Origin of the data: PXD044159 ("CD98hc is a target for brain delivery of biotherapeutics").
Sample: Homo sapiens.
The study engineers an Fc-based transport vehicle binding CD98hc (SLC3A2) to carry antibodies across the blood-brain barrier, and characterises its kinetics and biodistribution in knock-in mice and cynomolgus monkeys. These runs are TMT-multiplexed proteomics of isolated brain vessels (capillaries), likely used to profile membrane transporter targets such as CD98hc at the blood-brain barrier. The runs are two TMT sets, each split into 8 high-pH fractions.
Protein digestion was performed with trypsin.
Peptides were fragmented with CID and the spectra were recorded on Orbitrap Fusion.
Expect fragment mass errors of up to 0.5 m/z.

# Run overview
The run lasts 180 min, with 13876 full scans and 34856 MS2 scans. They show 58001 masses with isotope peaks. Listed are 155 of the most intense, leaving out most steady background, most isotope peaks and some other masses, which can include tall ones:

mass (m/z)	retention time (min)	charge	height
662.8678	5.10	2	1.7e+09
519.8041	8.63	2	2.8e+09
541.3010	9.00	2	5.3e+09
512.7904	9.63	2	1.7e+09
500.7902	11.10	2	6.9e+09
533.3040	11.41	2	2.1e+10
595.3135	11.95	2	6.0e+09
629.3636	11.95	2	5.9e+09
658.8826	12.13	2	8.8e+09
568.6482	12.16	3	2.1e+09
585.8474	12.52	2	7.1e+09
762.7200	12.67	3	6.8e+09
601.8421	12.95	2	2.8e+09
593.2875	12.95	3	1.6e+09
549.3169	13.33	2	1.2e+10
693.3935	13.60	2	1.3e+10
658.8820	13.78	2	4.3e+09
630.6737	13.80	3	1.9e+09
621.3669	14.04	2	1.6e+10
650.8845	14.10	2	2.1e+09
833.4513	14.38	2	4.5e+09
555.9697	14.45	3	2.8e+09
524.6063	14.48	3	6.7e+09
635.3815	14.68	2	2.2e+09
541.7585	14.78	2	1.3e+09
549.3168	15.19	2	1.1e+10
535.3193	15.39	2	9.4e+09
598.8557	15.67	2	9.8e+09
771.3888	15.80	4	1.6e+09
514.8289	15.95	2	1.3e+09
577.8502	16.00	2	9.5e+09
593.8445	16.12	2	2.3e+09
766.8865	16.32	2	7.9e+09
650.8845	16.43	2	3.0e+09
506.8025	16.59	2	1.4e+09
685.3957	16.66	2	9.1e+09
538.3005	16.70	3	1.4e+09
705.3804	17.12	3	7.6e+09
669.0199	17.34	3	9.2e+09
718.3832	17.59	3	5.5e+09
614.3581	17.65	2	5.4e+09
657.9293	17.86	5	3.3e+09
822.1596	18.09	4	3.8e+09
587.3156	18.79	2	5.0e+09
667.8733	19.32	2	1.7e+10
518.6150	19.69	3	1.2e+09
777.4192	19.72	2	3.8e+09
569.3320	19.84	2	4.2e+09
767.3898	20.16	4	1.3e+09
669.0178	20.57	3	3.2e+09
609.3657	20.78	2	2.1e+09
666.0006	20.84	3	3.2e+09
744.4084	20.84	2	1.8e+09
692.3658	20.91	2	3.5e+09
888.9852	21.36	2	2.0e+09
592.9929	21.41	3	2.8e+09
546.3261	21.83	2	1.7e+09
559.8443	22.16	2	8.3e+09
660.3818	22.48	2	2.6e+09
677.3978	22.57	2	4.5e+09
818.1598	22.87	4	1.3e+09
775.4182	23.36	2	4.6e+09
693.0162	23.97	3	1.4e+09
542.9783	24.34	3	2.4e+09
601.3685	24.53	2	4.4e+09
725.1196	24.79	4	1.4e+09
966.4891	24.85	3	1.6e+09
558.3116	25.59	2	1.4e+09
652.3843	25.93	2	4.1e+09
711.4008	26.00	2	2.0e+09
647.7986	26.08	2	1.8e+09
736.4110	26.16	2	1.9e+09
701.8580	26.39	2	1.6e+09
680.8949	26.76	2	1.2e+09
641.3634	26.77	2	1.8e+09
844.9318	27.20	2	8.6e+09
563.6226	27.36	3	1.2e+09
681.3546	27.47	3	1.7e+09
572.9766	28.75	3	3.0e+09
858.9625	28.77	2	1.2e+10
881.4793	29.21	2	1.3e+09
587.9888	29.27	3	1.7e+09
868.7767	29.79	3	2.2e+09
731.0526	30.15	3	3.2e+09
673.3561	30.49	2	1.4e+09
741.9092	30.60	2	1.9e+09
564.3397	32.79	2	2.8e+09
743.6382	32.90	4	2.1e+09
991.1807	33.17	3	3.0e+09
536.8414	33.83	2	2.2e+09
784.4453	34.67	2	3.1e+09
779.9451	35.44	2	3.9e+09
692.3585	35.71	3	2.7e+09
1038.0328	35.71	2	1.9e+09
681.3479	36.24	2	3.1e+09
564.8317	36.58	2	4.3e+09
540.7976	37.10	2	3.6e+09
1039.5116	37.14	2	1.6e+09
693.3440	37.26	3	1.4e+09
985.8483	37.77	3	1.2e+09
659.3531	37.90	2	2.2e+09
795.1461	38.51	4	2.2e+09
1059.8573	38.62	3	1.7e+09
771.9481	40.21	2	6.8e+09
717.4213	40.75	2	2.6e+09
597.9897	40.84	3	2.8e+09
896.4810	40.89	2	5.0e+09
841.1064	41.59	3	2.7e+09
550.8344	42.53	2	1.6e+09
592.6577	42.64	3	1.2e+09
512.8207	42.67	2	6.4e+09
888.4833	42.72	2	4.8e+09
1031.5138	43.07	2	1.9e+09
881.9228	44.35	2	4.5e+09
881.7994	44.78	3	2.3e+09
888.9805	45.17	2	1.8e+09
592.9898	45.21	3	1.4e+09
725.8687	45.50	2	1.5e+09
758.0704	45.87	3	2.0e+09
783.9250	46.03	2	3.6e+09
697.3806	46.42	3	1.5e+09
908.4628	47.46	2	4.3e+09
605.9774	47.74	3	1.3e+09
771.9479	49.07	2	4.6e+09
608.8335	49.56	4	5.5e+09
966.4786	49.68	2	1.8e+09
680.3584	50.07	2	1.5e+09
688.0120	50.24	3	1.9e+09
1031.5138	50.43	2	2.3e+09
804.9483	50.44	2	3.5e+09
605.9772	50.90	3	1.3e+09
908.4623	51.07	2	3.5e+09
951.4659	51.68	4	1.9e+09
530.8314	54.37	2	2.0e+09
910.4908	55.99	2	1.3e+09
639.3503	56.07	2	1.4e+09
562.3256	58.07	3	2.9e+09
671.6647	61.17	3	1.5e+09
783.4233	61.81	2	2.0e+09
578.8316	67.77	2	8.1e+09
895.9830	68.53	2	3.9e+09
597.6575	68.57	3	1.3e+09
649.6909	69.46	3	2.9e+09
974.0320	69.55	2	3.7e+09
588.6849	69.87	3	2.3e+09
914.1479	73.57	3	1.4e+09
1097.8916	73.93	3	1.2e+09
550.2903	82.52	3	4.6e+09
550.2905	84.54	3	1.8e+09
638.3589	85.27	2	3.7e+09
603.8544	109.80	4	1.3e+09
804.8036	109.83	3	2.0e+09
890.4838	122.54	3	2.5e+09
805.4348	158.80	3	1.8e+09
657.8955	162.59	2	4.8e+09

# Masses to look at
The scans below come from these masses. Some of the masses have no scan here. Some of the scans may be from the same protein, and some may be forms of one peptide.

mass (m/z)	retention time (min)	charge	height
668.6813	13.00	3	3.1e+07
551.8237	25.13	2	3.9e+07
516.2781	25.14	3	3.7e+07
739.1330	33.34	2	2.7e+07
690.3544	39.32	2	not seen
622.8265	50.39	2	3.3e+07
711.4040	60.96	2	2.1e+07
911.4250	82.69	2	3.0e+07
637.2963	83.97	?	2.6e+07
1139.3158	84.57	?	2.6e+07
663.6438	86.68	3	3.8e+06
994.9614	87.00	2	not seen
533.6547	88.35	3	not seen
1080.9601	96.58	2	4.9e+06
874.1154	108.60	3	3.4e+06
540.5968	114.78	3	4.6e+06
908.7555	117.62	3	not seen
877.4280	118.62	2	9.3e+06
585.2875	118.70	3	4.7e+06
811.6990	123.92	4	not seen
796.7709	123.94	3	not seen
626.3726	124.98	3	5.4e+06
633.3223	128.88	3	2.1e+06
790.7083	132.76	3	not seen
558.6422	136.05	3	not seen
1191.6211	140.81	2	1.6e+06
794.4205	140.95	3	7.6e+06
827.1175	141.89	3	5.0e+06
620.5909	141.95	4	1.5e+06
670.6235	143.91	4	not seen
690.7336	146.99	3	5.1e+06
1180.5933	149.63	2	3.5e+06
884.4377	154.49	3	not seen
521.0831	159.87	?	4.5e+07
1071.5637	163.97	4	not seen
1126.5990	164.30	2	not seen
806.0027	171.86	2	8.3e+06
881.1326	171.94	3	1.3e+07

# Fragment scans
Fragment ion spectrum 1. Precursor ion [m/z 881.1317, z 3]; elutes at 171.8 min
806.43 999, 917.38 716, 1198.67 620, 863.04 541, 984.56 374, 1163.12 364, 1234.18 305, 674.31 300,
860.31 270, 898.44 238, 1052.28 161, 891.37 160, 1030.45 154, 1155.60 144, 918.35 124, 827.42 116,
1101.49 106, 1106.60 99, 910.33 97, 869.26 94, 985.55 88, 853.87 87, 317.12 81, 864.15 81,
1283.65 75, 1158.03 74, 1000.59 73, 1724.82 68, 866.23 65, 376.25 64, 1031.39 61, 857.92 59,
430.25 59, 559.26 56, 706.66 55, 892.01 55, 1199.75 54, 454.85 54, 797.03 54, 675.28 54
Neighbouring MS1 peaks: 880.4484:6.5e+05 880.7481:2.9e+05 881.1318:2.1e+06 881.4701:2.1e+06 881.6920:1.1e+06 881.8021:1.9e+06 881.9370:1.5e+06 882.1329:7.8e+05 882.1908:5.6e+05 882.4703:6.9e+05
Fragment annotation:
y3 +AAR	317.12
y4 +L	430.25
y5 +E	559.26
y6 +D	674.31
y7 +W	860.31
y8 +G	917.38
y9 +L	1030.45
y10 +A	1101.49
b6	827.42
b7 +A	898.44
b10 +SGL	1155.60
b11 +Q	1283.65
b12^2+ +E	706.66
b14^2+ +QA	806.43
b15 +L	1724.82
b15^2+	863.04
b16^2+ +G	891.37
b17^2+ +W	984.56
b19^2+ +DE	1106.60
b20^2+ +L	1163.12
b21^2+ +A	1198.67
b22^2+ +A	1234.18
b15-H2O^2+	853.87
y6 iso1	675.28
y8 iso1	918.35
y9 iso1	1031.39
Candidates, best first:
* [+229.1629]-VALQDAASGLQEQALGWDELAAR (firm)

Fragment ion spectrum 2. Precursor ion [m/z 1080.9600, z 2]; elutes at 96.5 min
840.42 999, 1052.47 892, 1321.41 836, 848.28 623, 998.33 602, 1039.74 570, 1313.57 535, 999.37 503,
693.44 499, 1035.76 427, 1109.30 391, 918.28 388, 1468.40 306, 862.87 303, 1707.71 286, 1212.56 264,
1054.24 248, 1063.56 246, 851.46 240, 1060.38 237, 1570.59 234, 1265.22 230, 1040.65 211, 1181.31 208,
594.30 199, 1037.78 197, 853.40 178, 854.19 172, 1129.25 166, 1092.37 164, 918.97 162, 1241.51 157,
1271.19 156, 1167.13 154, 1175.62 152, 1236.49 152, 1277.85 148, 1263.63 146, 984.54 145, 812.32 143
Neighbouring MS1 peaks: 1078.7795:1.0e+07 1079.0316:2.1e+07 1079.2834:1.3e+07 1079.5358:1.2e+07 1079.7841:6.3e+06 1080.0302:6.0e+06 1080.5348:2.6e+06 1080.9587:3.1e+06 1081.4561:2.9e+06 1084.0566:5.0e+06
Fragment annotation:
y6	848.28
y8 +C[+57.0215]T	1109.30
y10 +PD	1321.41
y11 +F	1468.40
b4	594.30
b5 +V	693.44
b6 +F	840.42
b8 +PD	1052.47
b9 +C[+57.0215]	1212.56
b10 +T	1313.57
b12 +PC[+57.0215]	1570.59
b13 +H	1707.71
b14^2+ +Q	918.28
b15^2+ +C[+57.0215]	998.33
y8-NH3	1092.37
a6	812.32
Candidates, best first:
* [+229.1629]-GYSGVFPDC[+57.0215]TPC[+57.0215]HQC[+57.0215]F (firm)

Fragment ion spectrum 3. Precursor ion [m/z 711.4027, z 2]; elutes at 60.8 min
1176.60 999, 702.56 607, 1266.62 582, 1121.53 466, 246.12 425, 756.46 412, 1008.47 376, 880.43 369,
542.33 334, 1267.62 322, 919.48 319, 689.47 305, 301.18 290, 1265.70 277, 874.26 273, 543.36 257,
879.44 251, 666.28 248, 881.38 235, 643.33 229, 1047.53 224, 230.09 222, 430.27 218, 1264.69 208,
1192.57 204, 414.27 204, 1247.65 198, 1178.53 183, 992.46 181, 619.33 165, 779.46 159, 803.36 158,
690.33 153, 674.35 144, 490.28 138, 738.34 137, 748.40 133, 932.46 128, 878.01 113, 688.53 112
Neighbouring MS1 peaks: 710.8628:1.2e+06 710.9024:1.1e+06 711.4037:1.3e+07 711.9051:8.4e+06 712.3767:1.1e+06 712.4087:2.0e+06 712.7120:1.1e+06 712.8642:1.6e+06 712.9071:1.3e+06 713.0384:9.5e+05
Fragment annotation:
y2 +NK[+229.1629]	490.28
y3 +E	619.33
y4 +E	748.40
y5 +M	879.44
y6 +I	992.46
b2 +[+229.1629]-SL	430.27
b4 +IM	674.35
b5 +E	803.36
b6 +E	932.46
precursor-H2O^2+	702.56
Candidates, best first:
* [+229.1629]-SLIMEENK[+229.1629] (good)

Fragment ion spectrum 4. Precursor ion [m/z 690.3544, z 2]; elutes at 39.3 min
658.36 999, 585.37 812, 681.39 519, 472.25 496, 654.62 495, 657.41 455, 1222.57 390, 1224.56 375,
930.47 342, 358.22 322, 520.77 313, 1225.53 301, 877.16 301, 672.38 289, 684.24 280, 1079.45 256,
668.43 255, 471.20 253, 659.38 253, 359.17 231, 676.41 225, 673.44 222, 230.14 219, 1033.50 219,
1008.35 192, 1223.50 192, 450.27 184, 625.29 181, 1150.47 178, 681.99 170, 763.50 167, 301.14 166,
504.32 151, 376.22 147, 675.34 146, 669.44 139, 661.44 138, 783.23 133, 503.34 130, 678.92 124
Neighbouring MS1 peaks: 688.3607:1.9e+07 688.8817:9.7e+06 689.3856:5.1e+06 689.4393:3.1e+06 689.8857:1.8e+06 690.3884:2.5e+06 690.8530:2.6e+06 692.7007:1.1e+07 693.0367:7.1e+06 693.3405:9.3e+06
Fragment annotation:
y9	1008.35
y10 +A	1079.45
b1 +[+229.1629]-A	301.14
b3 +AM	503.34
b5 +GV	659.38
b8 +NME	1033.50
precursor-H2O^2+	681.39
Candidates, best first:
* [+229.1629]-AAMGVNMETAR (firm)

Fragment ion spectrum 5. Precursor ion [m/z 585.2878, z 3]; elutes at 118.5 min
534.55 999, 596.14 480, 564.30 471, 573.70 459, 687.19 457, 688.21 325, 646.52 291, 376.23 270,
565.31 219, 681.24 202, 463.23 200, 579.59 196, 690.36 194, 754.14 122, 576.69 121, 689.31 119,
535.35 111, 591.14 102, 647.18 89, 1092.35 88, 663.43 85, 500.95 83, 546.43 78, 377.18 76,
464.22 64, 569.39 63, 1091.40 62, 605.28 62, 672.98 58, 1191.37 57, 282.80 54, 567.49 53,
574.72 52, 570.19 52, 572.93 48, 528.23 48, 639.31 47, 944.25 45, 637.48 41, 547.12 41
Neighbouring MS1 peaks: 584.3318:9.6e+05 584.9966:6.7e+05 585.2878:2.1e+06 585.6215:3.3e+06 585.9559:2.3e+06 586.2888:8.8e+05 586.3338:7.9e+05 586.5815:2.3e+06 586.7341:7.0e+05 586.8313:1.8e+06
Fragment annotation:
y1 +K[+229.1629]	376.23
y2 +S	463.23
y3 +T	564.30
y3^2+	282.80
y4 +V	663.43
y7^2+ +PC[+57.0215]F	534.55
y8^2+ +L	591.14
y10^2+ +YY	754.14
b5	687.19
b7 +PC[+57.0215]	944.25
b8 +F	1091.40
b9^2+ +V	596.14
b10^2+ +T	646.52
b11-H2O^2+ or b11-NH3^2+	681.24
precursor-H2O^3+	579.59
y1 iso1	377.18
y2 iso1	464.22
y3 iso1	565.31
Candidates, best first:
* SC[+57.0215]YYLPC[+57.0215]FVTSK[+229.1629] (firm)

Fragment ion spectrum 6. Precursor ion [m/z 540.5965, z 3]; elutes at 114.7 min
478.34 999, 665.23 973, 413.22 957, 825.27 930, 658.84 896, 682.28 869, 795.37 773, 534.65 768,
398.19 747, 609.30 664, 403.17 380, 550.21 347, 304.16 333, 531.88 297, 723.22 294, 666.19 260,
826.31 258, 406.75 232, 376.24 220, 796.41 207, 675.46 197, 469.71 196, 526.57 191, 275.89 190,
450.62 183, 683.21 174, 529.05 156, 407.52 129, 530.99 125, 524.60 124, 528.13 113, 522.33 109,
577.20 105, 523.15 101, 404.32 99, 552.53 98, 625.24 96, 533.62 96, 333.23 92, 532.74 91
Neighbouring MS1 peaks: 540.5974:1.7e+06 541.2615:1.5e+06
Fragment annotation:
y2 +ER	304.16
y3 +V	403.17
y4 +F	550.21
y5 +N[+0.9840]	665.23
y6 +C[+57.0215]	825.27
y6^2+	413.22
b3 +[+229.1629]-MYT	625.24
b4 +G	682.28
b5 +L	795.37
b5^2+	398.19
b6^2+ +C[+57.0215]	478.34
b8^2+ +N[+0.9840]F	609.30
b9^2+ +V	658.84
b10^2+ +E	723.22
y5^2+ or a1	333.23
precursor-H2O^3+	534.65
y3 iso1	404.32
y5 iso1	666.19
b4 iso1	683.21
b5 iso1	796.41
y6 iso1	826.31
Candidates, best first:
* [+229.1629]-MYTGLC[+57.0215]N[+0.9840]FVER (firm)

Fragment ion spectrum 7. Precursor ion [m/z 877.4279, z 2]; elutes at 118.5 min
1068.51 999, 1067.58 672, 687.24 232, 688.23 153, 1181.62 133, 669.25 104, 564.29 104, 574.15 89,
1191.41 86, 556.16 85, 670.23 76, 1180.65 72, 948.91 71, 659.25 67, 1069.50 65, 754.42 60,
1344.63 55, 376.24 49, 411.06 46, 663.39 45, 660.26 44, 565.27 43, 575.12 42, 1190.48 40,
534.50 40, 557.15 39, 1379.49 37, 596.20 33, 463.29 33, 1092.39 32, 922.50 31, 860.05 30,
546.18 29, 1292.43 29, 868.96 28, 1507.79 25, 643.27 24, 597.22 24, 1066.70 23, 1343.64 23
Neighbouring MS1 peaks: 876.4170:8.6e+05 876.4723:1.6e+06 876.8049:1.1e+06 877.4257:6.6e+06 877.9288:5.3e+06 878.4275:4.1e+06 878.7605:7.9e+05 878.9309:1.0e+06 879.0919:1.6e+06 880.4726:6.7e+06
Same neutral mass as scan 5, in a different charge state and at about the same time. The peaks in common include scan 5's b5, y1, y2, y3, y4 and y7^2+.
Fragment annotation:
y1 +K[+229.1629]	376.24
y2 +S	463.29
y3 +T	564.29
y4 +V	663.39
y7 +PC[+57.0215]F	1067.58
y7^2+	534.50
y8 +L	1180.65
y9 +Y	1343.64
b3 +SC[+57.0215]Y	411.06
b4 +Y	574.15
b5 +L	687.24
b9	1190.48
b4-H2O	556.16
b5-H2O	669.25
a4	546.18
a5	659.25
y3 iso1	565.27
b4 iso1	575.12
Candidates, best first:
* SC[+57.0215]YYLPC[+57.0215]FVTSK[+229.1629] (firm)

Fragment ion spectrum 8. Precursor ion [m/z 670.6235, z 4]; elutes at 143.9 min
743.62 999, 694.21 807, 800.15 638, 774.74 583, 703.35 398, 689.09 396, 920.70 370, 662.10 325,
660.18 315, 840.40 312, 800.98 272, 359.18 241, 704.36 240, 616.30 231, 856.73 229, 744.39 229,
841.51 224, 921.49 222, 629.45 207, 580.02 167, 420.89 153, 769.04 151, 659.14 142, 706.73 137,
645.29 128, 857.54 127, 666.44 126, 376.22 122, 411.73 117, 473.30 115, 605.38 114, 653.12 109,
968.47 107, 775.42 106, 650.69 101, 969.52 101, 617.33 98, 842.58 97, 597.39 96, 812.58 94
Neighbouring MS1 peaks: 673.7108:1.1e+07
Fragment annotation:
y6	616.30
y7 +S	703.35
y8 +H	840.40
y8^2+	420.89
y9 +Q	968.47
b9^2+	629.45
b10^2+ +E	694.21
b11^2+ +V	743.62
b12^2+ +I	800.15
b13^2+ +L	856.73
b14^2+ +Q	920.70
y3 or b1	359.18
y21^3+ or b19^3+	774.74
precursor-H2O^4+	666.44
y6 iso1	617.33
Candidates, best first:
* [+229.1629]-ERVESLSQVEVILQHSAADIAR (firm)

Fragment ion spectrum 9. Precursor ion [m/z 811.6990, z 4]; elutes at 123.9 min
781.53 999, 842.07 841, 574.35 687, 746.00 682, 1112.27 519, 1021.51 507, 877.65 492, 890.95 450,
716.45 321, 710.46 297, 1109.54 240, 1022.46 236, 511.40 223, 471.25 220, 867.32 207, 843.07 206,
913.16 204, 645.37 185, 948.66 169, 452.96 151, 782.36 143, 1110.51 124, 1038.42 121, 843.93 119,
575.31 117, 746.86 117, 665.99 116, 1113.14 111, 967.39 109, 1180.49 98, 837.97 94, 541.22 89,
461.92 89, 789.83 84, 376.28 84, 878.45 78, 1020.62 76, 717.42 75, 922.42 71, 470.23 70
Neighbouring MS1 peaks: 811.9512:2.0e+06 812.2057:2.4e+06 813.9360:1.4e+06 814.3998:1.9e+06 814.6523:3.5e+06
Fragment annotation:
y1 +K[+229.1629]	376.28
y3 +PT	574.35
y4 +A	645.37
y5 +A	716.45
y15^2+	842.07
y16^2+ +A	877.65
y17^2+ +A	913.16
y18^2+ +A	948.66
y21^2+ +PTE	1112.27
b3 +[+229.1629]-AAV	471.25
b8	922.42
b8^2+	461.92
b9 +V	1021.51
b9^2+	511.40
b13^2+	710.46
b14^2+ +A	746.00
b15^2+ +A	781.53
b21^2+	1109.54
y3 iso1	575.31
y5 iso1	717.42
b9 iso1	1022.46
Candidates, best first:
* [+229.1629]-AAVPPGTVVPTEAAAPTEVTEGPGVAAPTK[+229.1629] (good)

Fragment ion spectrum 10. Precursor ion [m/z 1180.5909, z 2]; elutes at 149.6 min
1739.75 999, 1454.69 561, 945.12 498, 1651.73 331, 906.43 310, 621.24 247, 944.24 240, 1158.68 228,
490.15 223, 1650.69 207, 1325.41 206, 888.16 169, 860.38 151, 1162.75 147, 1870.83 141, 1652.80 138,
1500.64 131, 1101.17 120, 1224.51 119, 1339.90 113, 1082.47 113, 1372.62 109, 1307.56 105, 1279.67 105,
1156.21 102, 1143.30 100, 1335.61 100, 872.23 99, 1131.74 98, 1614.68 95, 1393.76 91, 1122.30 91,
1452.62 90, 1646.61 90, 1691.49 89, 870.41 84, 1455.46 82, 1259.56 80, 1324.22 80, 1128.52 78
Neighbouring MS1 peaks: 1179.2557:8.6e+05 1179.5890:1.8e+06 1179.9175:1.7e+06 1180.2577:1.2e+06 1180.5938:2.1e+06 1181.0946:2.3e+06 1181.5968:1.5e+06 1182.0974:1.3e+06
Fragment annotation:
y7	860.38
y12	1454.69
y15 +PST	1739.75
y15^2+	870.41
y16 +M	1870.83
b2 +[+229.1629]-ME	490.15
b3 +M	621.24
b6 +PST	906.43
b9 +PQQ	1259.56
b10 +L	1372.62
b11 +Q	1500.64
b12 +N	1614.68
Candidates, best first:
* [+229.1629]-MEMPSTPQQLQNLTEDIR (good)

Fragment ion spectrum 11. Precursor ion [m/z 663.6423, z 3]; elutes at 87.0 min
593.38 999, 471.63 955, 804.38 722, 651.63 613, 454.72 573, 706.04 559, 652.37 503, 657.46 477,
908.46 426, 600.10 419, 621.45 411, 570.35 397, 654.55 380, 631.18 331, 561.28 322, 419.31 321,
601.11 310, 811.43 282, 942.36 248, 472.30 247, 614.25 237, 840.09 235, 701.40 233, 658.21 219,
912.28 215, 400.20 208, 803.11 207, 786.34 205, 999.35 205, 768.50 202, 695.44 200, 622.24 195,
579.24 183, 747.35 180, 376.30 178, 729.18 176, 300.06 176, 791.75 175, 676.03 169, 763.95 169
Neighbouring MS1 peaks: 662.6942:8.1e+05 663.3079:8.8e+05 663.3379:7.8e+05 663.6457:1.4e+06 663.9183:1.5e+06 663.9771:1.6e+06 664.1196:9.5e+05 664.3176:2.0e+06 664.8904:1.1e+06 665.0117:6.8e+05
Fragment annotation:
y4	561.28
y6 +SV	747.35
y7 +G	804.38
b6	999.35
b7^2+ +W	593.38
b10-H2O^2+	706.04
Candidates, best first:
* [+229.1629]-YC[+57.0215]AFNNWGSVEEQR (good)

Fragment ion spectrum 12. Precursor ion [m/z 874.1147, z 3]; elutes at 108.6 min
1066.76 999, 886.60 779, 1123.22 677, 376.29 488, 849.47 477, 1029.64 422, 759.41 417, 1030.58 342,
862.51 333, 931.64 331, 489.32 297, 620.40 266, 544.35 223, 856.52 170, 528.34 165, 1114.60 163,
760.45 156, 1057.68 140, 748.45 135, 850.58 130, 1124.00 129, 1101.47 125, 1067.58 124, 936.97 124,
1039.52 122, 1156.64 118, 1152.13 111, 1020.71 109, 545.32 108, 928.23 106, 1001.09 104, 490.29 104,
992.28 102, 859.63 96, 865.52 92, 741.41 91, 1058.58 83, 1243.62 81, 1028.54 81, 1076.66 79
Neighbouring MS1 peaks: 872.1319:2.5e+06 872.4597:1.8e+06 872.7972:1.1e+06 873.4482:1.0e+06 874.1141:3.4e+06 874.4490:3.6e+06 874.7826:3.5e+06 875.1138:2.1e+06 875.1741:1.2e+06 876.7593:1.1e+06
Fragment annotation:
y1 +K[+229.1629]	376.29
y2 +L	489.32
y3 +M	620.40
y4 +Q	748.45
y5 +T	849.47
y7 +NI	1076.66
y15^2+	931.64
b4	528.34
b7 +GSS	759.41
b8 +P	856.52
b10 +GD	1028.54
b11 +Q	1156.64
b12 +S	1243.62
b17^2+	886.60
b18^2+ +T	936.97
b19^2+ +Q	1001.09
b20^2+ +M	1066.76
b21^2+ +L	1123.22
b7-H2O	741.41
b20-H2O^2+	1057.68
y2 iso1	490.29
b7 iso1	760.45
y5 iso1	850.58
Candidates, best first:
* [+229.1629]-AAGVGSSPGDQSGDENITQMLK[+229.1629] (firm)

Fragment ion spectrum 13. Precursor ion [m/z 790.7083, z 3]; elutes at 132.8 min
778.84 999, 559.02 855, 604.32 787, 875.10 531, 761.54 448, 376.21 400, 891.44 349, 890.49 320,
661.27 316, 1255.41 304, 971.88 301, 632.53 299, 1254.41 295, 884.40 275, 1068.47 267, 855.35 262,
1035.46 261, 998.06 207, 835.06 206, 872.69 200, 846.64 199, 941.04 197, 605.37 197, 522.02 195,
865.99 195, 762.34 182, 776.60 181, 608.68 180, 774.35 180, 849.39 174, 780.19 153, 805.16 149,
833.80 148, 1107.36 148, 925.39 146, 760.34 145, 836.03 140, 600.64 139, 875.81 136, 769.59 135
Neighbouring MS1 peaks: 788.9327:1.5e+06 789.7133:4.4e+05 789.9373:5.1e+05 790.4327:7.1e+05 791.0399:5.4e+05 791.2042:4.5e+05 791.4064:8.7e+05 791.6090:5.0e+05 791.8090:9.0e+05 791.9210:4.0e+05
Fragment annotation:
y1 +K[+229.1629]	376.21
y3 +PM	604.32
y4 +G	661.27
y6 +ST	849.39
y9^2+ +PGI	559.02
y10^2+ +F	632.53
b9	1107.36
b10 +F	1254.41
b13^2+ +PGI	761.54
b14^2+ +S	805.16
b15^2+ +T	855.35
b18^2+ +GPM	998.06
b16-H2O^2+	875.10
y3 iso1	605.37
Candidates, best first:
* YFAYDC[+57.0215]EASFPGISTGPMK[+229.1629] (good)

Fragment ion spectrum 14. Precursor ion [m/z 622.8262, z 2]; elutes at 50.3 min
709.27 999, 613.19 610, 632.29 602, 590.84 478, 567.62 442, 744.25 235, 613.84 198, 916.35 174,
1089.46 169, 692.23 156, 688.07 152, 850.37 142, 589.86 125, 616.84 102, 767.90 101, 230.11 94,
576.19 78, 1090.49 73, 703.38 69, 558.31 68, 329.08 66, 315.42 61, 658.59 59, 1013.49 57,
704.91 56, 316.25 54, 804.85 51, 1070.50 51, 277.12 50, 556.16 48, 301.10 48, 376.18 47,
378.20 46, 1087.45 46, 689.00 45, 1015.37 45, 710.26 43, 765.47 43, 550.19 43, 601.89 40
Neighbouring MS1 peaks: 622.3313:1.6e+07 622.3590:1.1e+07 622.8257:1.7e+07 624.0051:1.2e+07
Fragment annotation:
y5	613.19
y8 +STD	916.35
b1 +[+229.1629]-V	329.08
b4 +STD	632.29
b5 +A	703.38
b6 +F	850.37
b7 +Y	1013.49
b8 +G	1070.50
y3-NH3	378.20
a1	301.10
precursor-H2O^2+	613.84
Candidates, best first:
* [+229.1629]-VSTDAFYGR (firm)

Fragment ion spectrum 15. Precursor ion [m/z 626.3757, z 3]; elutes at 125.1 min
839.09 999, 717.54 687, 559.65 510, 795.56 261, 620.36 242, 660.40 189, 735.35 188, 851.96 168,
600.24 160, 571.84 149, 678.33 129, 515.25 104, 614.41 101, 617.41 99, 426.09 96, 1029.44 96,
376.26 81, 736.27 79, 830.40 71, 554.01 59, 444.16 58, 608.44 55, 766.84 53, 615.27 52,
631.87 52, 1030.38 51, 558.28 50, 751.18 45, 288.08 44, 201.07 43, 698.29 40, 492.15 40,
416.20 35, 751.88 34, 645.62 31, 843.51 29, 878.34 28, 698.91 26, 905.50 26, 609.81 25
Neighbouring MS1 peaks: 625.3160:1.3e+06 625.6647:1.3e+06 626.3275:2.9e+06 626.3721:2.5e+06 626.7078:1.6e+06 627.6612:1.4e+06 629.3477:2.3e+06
Fragment annotation:
y1 +K[+229.1629]	376.26
y9^2+	631.87
y10^2+ +G	660.40
y11^2+ +N	717.54
y12^2+ +V	766.84
y13^2+ +G	795.56
y14^2+ +S	839.09
y14^3+	559.65
b2 +TV	201.07
b3 +S	288.08
b5 +GV	444.16
b6 +N	558.28
b5-H2O	426.09
precursor-H2O^3+	620.36
Candidates, best first:
* TVSGVNGPLVILDHVK[+229.1629] (good)

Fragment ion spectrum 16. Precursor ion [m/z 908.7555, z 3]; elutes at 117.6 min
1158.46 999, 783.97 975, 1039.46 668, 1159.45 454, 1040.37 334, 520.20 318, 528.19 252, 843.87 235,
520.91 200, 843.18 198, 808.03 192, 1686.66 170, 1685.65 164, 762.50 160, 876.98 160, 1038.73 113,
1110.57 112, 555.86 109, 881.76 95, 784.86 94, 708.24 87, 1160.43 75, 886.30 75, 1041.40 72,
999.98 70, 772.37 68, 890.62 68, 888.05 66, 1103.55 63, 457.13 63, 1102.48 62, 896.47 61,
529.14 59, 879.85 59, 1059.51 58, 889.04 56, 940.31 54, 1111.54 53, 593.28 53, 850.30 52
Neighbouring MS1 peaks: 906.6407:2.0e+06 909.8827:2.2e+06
Fragment annotation:
y4	708.24
y7 +PSF	1039.46
y7^2+	520.20
y8 +A	1110.57
y8^2+	555.86
y12^2+	783.97
b6	1059.51
b7 +V	1158.46
b10^2+ +PQC[+57.0215]	772.37
b11^2+ +A	808.03
b12 +A	1685.65
b12^2+	843.87
y14-H2O^2+	881.76
b15-H2O^2+	999.98
y7 iso1	1040.37
y8 iso1	1111.54
b7 iso1	1159.45
b12 iso1	1686.66
Candidates, best first:
* [+229.1629]-LYDYC[+57.0215]DVPQC[+57.0215]AAPSFDC[+57.0215]GK[+229.1629] (good)

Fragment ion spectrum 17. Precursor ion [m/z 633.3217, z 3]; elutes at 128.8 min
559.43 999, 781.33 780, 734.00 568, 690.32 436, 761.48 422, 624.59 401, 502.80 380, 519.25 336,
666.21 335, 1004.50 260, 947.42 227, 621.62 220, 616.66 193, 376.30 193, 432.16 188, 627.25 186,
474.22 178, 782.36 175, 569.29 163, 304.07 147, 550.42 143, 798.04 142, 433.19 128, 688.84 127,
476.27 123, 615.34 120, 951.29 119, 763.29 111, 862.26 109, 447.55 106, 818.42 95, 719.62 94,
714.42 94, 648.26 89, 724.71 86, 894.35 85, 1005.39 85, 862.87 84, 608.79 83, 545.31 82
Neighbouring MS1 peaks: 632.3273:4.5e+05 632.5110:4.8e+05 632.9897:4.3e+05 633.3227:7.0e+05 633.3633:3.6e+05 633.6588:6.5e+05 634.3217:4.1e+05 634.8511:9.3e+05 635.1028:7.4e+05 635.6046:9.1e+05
Fragment annotation:
y2 +ER	304.07
y3 +Q	432.16
y4 +S	519.25
y5 +F	666.21
y6 +D	781.33
y7 +I	894.35
y7^2+	447.55
y8 +G	951.29
y8^2+	476.27
y10^2+ +GE	569.29
b4	648.26
b5 +I	761.48
b6 +G	818.42
b7 +E	947.42
b8 +G	1004.50
b8^2+	502.80
b9^2+ +I	559.43
b11^2+ +DF	690.32
b12^2+ +S	734.00
b13^2+ +Q	798.04
b14^2+ +E	862.26
y6-H2O	763.29
b9-H2O^2+	550.42
b2 or b7^2+	474.22
b10^2+ or y11-H2O^2+	616.66
precursor-H2O^3+	627.25
y6 iso1	782.36
b8 iso1	1005.39
Candidates, best first:
* [+229.1629]-IMSSIGEGIDFSQER (firm)

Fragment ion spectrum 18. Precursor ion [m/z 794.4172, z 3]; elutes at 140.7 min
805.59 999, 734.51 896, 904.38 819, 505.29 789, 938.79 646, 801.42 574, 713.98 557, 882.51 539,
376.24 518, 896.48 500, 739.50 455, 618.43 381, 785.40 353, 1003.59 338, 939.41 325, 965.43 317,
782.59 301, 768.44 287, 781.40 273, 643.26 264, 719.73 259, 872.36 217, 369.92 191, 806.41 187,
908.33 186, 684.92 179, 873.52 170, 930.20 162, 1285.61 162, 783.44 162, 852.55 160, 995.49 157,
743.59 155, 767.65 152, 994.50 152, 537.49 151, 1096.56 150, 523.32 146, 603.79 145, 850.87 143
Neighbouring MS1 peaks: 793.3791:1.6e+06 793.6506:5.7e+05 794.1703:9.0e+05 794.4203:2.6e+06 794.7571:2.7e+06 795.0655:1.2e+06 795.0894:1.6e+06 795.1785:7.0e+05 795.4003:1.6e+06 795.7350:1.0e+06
Fragment annotation:
y1 +K[+229.1629]	376.24
y2 +E	505.29
y3 +L	618.43
y4 +Y	781.40
y5 +D	896.48
y6 +V	995.49
y7 +T	1096.56
y11^2+	739.50
b7	904.38
b11	1285.61
b13^2+ +TV	743.59
b15^2+ +DY	882.51
b16^2+ +L	938.79
b17^2+ +E	1003.59
b12-H2O^2+	684.92
b13-H2O^2+	734.51
b16-H2O^2+	930.20
b17-H2O^2+	994.50
b5-H2O or b11^2+	643.26
Candidates, best first:
* [+229.1629]-ETGSGGWPNGLTVDYLEK[+229.1629] (good)

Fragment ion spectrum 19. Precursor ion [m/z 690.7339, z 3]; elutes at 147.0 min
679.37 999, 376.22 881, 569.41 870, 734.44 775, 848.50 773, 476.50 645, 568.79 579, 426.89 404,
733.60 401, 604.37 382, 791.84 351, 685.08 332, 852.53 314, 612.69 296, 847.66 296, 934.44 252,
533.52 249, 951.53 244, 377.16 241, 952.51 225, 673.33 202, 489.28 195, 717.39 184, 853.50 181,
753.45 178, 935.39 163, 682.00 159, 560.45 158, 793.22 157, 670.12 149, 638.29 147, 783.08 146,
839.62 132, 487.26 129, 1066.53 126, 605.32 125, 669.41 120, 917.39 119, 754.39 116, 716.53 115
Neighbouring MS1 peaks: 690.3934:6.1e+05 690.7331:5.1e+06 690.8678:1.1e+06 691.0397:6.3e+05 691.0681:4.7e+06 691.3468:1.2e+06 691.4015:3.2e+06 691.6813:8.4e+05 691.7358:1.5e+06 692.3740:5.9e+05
Fragment annotation:
y1 +K[+229.1629]	376.22
y2 +L	489.28
y3 +D	604.37
y4 +E	733.60
y6 +SN	934.44
y8^2+ +NA	560.45
b5	753.45
b6 +V	852.53
b7 +V	951.53
b7^2+	476.50
b8^2+ +N	533.52
b9^2+ +A	568.79
b10^2+ +S	612.69
b11^2+ +N	669.41
b13^2+ +ED	791.84
y6-NH3	917.39
y5 or b14^2+	847.66
precursor-H2O^3+	685.08
y1 iso1	377.16
y3 iso1	605.32
b6 iso1	853.50
y6 iso1	935.39
Candidates, best first:
* [+229.1629]-LPVDVVVNASNEDLK[+229.1629] (firm)

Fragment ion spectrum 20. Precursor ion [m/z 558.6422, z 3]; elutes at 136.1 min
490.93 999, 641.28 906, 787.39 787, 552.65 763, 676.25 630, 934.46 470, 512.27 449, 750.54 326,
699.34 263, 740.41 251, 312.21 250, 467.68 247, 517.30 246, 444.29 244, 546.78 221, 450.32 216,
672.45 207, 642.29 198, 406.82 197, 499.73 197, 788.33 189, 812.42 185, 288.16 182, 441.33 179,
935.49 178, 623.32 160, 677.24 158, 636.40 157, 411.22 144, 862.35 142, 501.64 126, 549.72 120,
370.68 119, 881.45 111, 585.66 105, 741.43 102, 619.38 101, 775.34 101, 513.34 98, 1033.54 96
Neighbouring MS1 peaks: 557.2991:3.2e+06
Fragment annotation:
y2 +HR	312.21
y3 +V	411.22
y4 +T	512.27
y5 +E	641.28
y6 +V	740.41
y6^2+	370.68
y7^2+ +F	444.29
y8^2+ +N[+0.9840]	501.64
b4	672.45
b5 +N[+0.9840]	787.39
b6 +F	934.46
b6^2+	467.68
b7 +V	1033.54
b7^2+	517.30
b11^2+	750.54
y5-H2O or b9-H2O^2+	623.32
precursor-H2O^3+	552.65
y4 iso1	513.34
y5 iso1	642.29
y6 iso1	741.43
b5 iso1	788.33
b6 iso1	935.49
Candidates, best first:
* [+229.1629]-ESLLN[+0.9840]FVETVHR (firm)

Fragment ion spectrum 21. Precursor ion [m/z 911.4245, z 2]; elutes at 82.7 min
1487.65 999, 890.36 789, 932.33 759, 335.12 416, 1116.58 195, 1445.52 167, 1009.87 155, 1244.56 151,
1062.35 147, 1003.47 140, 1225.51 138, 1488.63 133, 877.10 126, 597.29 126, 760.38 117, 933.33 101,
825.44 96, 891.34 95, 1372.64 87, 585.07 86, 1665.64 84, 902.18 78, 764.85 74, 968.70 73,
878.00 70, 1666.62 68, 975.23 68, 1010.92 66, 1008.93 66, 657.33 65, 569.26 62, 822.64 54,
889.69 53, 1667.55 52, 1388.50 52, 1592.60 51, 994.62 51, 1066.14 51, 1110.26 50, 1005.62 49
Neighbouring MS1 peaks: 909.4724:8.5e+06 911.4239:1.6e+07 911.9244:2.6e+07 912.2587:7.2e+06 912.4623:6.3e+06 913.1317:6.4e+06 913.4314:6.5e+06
Fragment annotation:
y2 +C[+57.0215]R	335.12
y7	890.36
y9 +GD	1062.35
y10 +Y	1225.51
y11 +Y	1388.50
y12 +G	1445.52
b3 +[+229.1629]-FGY	597.29
b4 +Y	760.38
b6 +GD	932.33
b7 +A	1003.47
b8 +L	1116.58
b9 +Q	1244.56
b10 +Q	1372.64
b11 +D	1487.65
a3	569.26
y7 iso1	891.34
b6 iso1	933.33
b11 iso1	1488.63
Candidates, best first:
* [+229.1629]-FGYYGDALQQDC[+57.0215]R (firm)

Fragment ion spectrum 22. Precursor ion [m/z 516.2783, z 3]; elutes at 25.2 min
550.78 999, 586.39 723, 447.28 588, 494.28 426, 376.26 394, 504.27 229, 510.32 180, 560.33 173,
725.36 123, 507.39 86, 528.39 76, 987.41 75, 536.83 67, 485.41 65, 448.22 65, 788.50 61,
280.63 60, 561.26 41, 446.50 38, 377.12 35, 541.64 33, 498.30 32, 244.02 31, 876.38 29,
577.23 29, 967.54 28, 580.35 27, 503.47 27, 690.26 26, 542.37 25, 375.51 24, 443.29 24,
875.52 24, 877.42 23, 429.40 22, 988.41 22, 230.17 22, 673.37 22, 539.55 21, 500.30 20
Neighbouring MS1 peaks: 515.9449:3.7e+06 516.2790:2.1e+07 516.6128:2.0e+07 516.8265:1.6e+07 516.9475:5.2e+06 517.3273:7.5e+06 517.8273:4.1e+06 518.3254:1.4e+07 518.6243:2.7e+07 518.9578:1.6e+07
Fragment annotation:
y1 +K[+229.1629]	376.26
y2 +A	447.28
y3 +I	560.33
b8	987.41
b8^2+	494.28
b9^2+ +I	550.78
b10^2+ +A	586.39
y7-NH3^2+ or y7-H2O^2+	504.27
precursor-H2O^3+	510.32
y1 iso1	377.12
y2 iso1	448.22
y3 iso1	561.26
b8 iso1	988.41
Candidates, best first:
* FHHTFSTEIAK[+229.1629] (firm)

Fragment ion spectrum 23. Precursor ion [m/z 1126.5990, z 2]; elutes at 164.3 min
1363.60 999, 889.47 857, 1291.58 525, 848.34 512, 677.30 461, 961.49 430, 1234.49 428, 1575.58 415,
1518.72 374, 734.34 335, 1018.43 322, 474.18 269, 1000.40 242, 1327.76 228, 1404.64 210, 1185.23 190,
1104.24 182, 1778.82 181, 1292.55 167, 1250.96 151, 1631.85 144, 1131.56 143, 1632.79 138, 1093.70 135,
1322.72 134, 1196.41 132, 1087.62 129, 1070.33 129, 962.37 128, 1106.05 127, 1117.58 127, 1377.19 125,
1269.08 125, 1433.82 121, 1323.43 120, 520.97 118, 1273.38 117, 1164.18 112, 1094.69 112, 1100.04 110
Fragment annotation:
y4	677.30
y6 +PD	889.47
y7 +E	1018.43
y8 +I	1131.56
y9 +C[+57.0215]	1291.58
y10 +I	1404.64
y11 +N	1518.72
y12 +L	1631.85
y13 +F	1778.82
b2 +[+229.1629]-ED	474.18
b4 +FL	734.34
b5 +N	848.34
b6 +I	961.49
b8 +C[+57.0215]I	1234.49
b9 +E	1363.60
b11 +PD	1575.58
y7-H2O	1000.40
precursor-H2O^2+	1117.58
b6 iso1	962.37
y9 iso1	1292.55
y12 iso1	1632.79
Candidates, best first:
* [+229.1629]-EDFLNIC[+57.0215]IEPDTISK[+229.1629] (firm)

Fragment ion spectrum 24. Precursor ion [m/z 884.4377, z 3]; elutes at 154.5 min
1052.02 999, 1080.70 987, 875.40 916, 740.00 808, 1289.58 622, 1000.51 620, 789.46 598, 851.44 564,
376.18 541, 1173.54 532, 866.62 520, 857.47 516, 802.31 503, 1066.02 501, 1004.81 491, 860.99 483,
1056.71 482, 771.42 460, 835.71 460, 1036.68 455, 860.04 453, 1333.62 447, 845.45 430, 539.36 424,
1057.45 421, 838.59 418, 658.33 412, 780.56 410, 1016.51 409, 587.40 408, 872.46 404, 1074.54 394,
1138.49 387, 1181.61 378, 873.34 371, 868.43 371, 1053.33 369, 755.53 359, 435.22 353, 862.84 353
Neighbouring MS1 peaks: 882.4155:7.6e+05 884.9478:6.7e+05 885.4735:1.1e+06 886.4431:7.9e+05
Fragment annotation:
y1 +K[+229.1629]	376.18
y2 +Y	539.36
y4 +QL	780.56
y10^2+	789.46
y15^2+	1052.02
b10	1074.54
b11 +V	1173.54
b11^2+	587.40
b17^2+	1000.51
b18^2+ +L	1057.45
b19^2+ +Y	1138.49
b13-H2O^2+ or y9^2+	740.00
Candidates, best first:
* SQYGLPEDAIVYC[+57.0215]NFNQLYK[+229.1629] (good)

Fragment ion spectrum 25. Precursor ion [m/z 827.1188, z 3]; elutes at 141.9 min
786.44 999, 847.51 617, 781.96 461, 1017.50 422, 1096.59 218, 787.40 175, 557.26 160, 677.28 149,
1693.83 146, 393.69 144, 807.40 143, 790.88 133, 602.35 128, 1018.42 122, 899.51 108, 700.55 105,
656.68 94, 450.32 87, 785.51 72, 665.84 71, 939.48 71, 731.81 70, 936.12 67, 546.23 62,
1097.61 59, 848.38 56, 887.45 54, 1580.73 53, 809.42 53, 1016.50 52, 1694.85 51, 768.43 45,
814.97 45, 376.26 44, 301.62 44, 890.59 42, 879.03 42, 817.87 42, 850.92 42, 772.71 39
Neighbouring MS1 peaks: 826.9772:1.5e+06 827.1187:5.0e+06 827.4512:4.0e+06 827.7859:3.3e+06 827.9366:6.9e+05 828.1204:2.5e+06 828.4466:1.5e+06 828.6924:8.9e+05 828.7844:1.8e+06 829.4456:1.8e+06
Fragment annotation:
y1 +K[+229.1629]	376.26
y3 +PE	602.35
y3^2+	301.62
y5 +PS	786.44
y5^2+	393.69
y6 +L	899.51
y6^2+	450.32
y11^2+	731.81
b5	807.40
b7 +PL	1017.50
b10^2+ +PSE	665.84
b12 +SY	1580.73
b12^2+	790.88
b13 +L	1693.83
b13^2+	847.51
b15^2+ +PS	939.48
y5-H2O	768.43
b8-H2O	1096.59
b10-H2O^2+	656.68
b11-H2O^2+	700.55
b12-H2O^2+	781.96
y5 iso1	787.40
b7 iso1	1018.42
b8-H2O iso1	1097.61
b13 iso1	1694.85
Candidates, best first:
* [+229.1629]-LYTEAPLPSESYLPSPEK[+229.1629] (good)

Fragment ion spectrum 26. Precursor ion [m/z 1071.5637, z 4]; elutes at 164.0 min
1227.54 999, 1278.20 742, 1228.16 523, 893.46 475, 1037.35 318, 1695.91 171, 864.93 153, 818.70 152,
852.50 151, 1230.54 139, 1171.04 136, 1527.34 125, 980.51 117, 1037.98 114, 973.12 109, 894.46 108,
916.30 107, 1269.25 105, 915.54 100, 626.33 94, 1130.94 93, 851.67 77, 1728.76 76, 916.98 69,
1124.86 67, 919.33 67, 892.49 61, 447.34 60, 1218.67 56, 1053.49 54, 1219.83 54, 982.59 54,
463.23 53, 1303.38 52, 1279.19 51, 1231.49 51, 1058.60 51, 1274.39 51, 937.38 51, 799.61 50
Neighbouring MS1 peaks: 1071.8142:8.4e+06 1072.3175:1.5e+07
Fragment annotation:
y2 +SK[+229.1629]	463.23
y3 +Y	626.33
y6 +PGL	893.46
y6^2+	447.34
y7 +S	980.51
y9 +YS	1230.54
y15	1728.76
y15^2+	864.93
y16^2+ +T	915.54
b5	1058.60
b12^2+	916.30
b13^2+ +L	973.12
b14^2+ +E	1037.35
b17^2+ +GPL	1171.04
b18^2+ +I	1227.54
b19^2+ +T	1278.20
b25^2+	1527.34
b28^2+ +YSS	1695.91
b19-H2O^2+	1269.25
y6 iso1	894.46
y9 iso1	1231.49
Candidates, best first:
* [+229.1629]-K[+229.1629]LDDQSEDEALELEGPLITPGSGSIYSSPGLYSK[+229.1629] (good)

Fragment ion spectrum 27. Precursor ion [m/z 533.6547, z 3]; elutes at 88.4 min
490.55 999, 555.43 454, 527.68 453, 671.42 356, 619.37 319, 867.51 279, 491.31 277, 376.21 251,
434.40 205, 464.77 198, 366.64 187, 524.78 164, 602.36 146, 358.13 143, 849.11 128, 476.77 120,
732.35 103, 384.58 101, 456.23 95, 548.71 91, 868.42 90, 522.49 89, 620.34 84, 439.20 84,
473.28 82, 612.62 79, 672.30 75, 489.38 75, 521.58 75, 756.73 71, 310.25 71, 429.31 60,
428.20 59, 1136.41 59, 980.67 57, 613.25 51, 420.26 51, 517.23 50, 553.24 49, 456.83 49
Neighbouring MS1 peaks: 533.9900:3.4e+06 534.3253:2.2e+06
Fragment annotation:
y1 +K[+229.1629]	376.21
y3 +EN	619.37
y3^2+	310.25
y4 +I	732.35
y4^2+	366.64
y6^2+ +PV	464.77
y7^2+ +L	521.58
b4	671.42
b5^2+ +P	384.58
b6 +V	867.51
b6^2+	434.40
b7 +I	980.67
b8^2+ +E	555.43
y2-NH3	473.28
y3-NH3	602.36
y6-NH3^2+ or y6-H2O^2+	456.23
b7^2+ or y2	490.55
precursor-H2O^3+	527.68
y3 iso1	620.34
b4 iso1	672.30
b6 iso1	868.42
Candidates, best first:
* [+229.1629]-EAQLPVIENK[+229.1629] (firm)

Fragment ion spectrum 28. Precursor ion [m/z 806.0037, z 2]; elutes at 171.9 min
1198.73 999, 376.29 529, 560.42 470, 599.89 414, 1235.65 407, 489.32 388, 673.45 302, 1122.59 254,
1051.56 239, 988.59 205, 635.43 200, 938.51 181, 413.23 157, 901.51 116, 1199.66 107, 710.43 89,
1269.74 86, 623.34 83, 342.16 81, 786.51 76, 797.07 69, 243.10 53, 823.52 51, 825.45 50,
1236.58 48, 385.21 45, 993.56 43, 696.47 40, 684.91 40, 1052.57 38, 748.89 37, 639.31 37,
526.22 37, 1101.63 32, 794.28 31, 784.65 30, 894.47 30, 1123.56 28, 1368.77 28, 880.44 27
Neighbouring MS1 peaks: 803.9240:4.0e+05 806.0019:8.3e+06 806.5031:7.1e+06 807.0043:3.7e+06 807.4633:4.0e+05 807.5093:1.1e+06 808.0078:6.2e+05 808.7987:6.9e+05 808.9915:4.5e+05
Fragment annotation:
y1 +K[+229.1629]	376.29
y2 +I	489.32
y3 +A	560.42
y4 +L	673.45
y7 +AFP	988.59
b4	526.22
b5 +P	623.34
b8 +AFP	938.51
b9 +L	1051.56
b10 +A	1122.59
b11 +I	1235.65
b7-H2O	823.52
precursor-H2O^2+	797.07
b9 iso1	1052.57
b10 iso1	1123.56
b11 iso1	1236.58
Candidates, best first:
* [+229.1629]-APGAPAFPLAIK[+229.1629] (good)

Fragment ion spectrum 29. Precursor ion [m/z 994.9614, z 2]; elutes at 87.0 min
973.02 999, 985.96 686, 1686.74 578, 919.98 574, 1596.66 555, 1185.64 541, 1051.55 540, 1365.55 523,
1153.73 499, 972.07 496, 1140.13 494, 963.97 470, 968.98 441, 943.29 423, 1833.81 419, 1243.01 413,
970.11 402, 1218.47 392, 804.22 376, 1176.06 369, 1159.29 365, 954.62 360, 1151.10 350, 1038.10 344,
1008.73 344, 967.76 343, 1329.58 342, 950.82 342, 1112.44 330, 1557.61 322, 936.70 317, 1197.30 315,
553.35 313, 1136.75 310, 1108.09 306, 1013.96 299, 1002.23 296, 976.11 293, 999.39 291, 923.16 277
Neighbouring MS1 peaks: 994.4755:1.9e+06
Fragment annotation:
y7	804.22
y10 +NNW	1218.47
y11 +F	1365.55
y13 +C[+57.0215]A	1596.66
b2 +[+229.1629]-YC[+57.0215]	553.35
b6	999.39
b7 +W	1185.64
b9 +GS	1329.58
b11 +VE	1557.61
b12 +E	1686.74
precursor-H2O^2+	985.96
Candidates, best first:
* [+229.1629]-YC[+57.0215]AFNNWGSVEEQR (firm)

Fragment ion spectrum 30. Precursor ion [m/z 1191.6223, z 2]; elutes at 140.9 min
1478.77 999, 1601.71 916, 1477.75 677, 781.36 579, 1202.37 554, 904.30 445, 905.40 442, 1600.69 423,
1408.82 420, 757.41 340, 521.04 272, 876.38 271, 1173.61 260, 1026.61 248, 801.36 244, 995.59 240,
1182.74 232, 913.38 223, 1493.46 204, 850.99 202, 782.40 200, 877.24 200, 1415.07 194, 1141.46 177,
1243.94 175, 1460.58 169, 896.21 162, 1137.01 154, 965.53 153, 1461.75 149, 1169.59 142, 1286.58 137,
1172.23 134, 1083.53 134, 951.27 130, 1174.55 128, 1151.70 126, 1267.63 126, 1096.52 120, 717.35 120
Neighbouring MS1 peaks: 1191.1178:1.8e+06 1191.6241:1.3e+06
Fragment annotation:
y4	781.36
y5 +D	896.21
y6 +V	995.59
y7 +T	1096.52
y11	1478.77
b7	904.30
b10 +PN[+0.9840]G	1173.61
b11 +L	1286.58
b14 +TVD	1601.71
a7	876.38
precursor-H2O^2+	1182.74
y4 iso1	782.40
b10 iso1	1174.55
Candidates, best first:
* [+229.1629]-ETGSGGWPN[+0.9840]GLTVDYLEK[+229.1629] (speculative)
* [+229.1629]-ETGSGGWPNGLTVDYLEK[+229.1629] with an M+1 precursor (speculative)
A deamidated peptide is hard to tell from a heavier isotope of the unmodified one.

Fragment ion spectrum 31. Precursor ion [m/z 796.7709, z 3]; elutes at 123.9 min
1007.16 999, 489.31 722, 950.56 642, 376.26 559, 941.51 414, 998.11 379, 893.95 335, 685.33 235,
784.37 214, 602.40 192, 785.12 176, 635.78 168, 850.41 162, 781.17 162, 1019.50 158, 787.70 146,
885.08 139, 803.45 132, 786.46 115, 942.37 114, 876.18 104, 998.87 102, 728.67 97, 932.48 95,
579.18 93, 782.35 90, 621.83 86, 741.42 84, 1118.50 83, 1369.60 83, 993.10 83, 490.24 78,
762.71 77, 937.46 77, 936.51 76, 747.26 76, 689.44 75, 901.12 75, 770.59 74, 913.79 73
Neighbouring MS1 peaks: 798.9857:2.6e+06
Fragment annotation:
y1 +K[+229.1629]	376.26
y2 +I	489.31
y3 +L	602.40
y4 +S	689.44
y5 +N	803.45
y6 +E	932.48
y7 +S	1019.50
y8 +V	1118.50
b10	937.46
b12^2+ +YG	579.18
b13^2+ +I	635.78
b14 +V	1369.60
b14^2+	685.33
b15^2+ +S	728.67
b17^2+ +EN	850.41
b18^2+ +S	893.95
b19^2+ +L	950.56
b20^2+ +I	1007.16
y5-NH3	786.46
b16-H2O^2+	784.37
b18-H2O^2+	885.08
b19-H2O^2+	941.51
b20-H2O^2+	998.11
y2 iso1	490.24
Candidates, best first:
* VGSHITGGDIYGIVSENSLIK[+229.1629] (firm)

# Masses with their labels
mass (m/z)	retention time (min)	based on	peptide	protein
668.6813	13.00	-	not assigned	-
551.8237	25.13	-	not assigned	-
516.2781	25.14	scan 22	FHHTFSTEIAK[+229.1629]	PDIA4
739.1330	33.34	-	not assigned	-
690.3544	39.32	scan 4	[+229.1629]-AAMGVNMETAR	ATP6V1B2 (or a close relative)
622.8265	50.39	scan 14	[+229.1629]-VSTDAFYGR	JCAD
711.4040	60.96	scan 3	[+229.1629]-SLIMEENK[+229.1629]	MMRN2
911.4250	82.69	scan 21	[+229.1629]-FGYYGDALQQDC[+57.0215]R	LAMB1
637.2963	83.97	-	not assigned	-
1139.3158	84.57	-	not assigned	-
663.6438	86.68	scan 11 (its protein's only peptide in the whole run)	[+229.1629]-YC[+57.0215]AFNNWGSVEEQR	GIMAP5 (rests on one peptide)
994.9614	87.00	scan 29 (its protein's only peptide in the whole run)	[+229.1629]-YC[+57.0215]AFNNWGSVEEQR	GIMAP5 (rests on one peptide)
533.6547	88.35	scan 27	[+229.1629]-EAQLPVIENK[+229.1629]	PLG
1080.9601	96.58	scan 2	[+229.1629]-GYSGVFPDC[+57.0215]TPC[+57.0215]HQC[+57.0215]F	LAMB1
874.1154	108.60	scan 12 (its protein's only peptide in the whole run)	[+229.1629]-AAGVGSSPGDQSGDENITQMLK[+229.1629]	MCC (rests on one peptide)
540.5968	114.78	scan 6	[+229.1629]-MYTGLC[+57.0215]N[+0.9840]FVER	TIMP3
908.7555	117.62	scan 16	[+229.1629]-LYDYC[+57.0215]DVPQC[+57.0215]AAPSFDC[+57.0215]GK[+229.1629]	PLG
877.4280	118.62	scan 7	SC[+57.0215]YYLPC[+57.0215]FVTSK[+229.1629]	TIMP3
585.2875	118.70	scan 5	SC[+57.0215]YYLPC[+57.0215]FVTSK[+229.1629]	TIMP3
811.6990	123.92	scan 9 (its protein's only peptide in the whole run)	[+229.1629]-AAVPPGTVVPTEAAAPTEVTEGPGVAAPTK[+229.1629]	ARMCX2 (rests on one peptide)
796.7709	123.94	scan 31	VGSHITGGDIYGIVSENSLIK[+229.1629]	ATP6V1A
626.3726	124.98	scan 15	TVSGVNGPLVILDHVK[+229.1629]	ATP6V1B2
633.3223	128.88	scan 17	[+229.1629]-IMSSIGEGIDFSQER	ANKS1A
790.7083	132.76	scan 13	YFAYDC[+57.0215]EASFPGISTGPMK[+229.1629]	LAMB1
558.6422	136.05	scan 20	[+229.1629]-ESLLN[+0.9840]FVETVHR	CPZ
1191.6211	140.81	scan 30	[+229.1629]-ETGSGGWPN[+0.9840]GLTVDYLEK[+229.1629] (only a guess)	LRP1, if the peptide is right
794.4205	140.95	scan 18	[+229.1629]-ETGSGGWPNGLTVDYLEK[+229.1629]	LRP1
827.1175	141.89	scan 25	[+229.1629]-LYTEAPLPSESYLPSPEK[+229.1629]	PLCL1
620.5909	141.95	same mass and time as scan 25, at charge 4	[+229.1629]-LYTEAPLPSESYLPSPEK[+229.1629]	PLCL1
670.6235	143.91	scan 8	[+229.1629]-ERVESLSQVEVILQHSAADIAR	LAMB1
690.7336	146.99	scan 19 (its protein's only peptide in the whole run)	[+229.1629]-LPVDVVVNASNEDLK[+229.1629]	PARP14 (rests on one peptide)
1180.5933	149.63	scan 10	[+229.1629]-MEMPSTPQQLQNLTEDIR	LAMB1
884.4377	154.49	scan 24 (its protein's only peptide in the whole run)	SQYGLPEDAIVYC[+57.0215]NFNQLYK[+229.1629]	OGT (rests on one peptide)
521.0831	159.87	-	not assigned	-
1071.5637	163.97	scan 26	[+229.1629]-K[+229.1629]LDDQSEDEALELEGPLITPGSGSIYSSPGLYSK[+229.1629]	FERMT2
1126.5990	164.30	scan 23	[+229.1629]-EDFLNIC[+57.0215]IEPDTISK[+229.1629]	AGK
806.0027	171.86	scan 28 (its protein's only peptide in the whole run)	[+229.1629]-APGAPAFPLAIK[+229.1629]	PINK1 (rests on one peptide)
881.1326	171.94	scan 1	[+229.1629]-VALQDAASGLQEQALGWDELAAR	MMRN2

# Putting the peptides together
- Scans 1 and 3: 2 peptides of Multimerin-2 (MMRN2, Q9H8L6). These scans cover residues 454-461 and 639-661 of its 949 residues.
- Scans 2, 8, 10, 13 and 21: 5 peptides of Laminin subunit beta-1 (LAMB1, P07942). These scans cover residues 165-183, 1014-1026, 1168-1183 and 1531-1570 of its 1786 residues.
- Scans 4 and 15: 2 peptides of V-type proton ATPase subunit B, brain isoform (ATP6V1B2, P21281). These scans cover residues 49-64 and 232-242 of its 511 residues. 1 of the peptides could also come from a close relative.
- Scans 5, 6 and 7: 2 peptides of Metalloproteinase inhibitor 3 (TIMP3, P35625). These scans cover residues 113-123 and 149-160 of its 211 residues.
- Scans 16 and 27: 2 peptides of Plasminogen (PLG, P00747). These scans cover residues 551-569 and 718-727 of its 810 residues.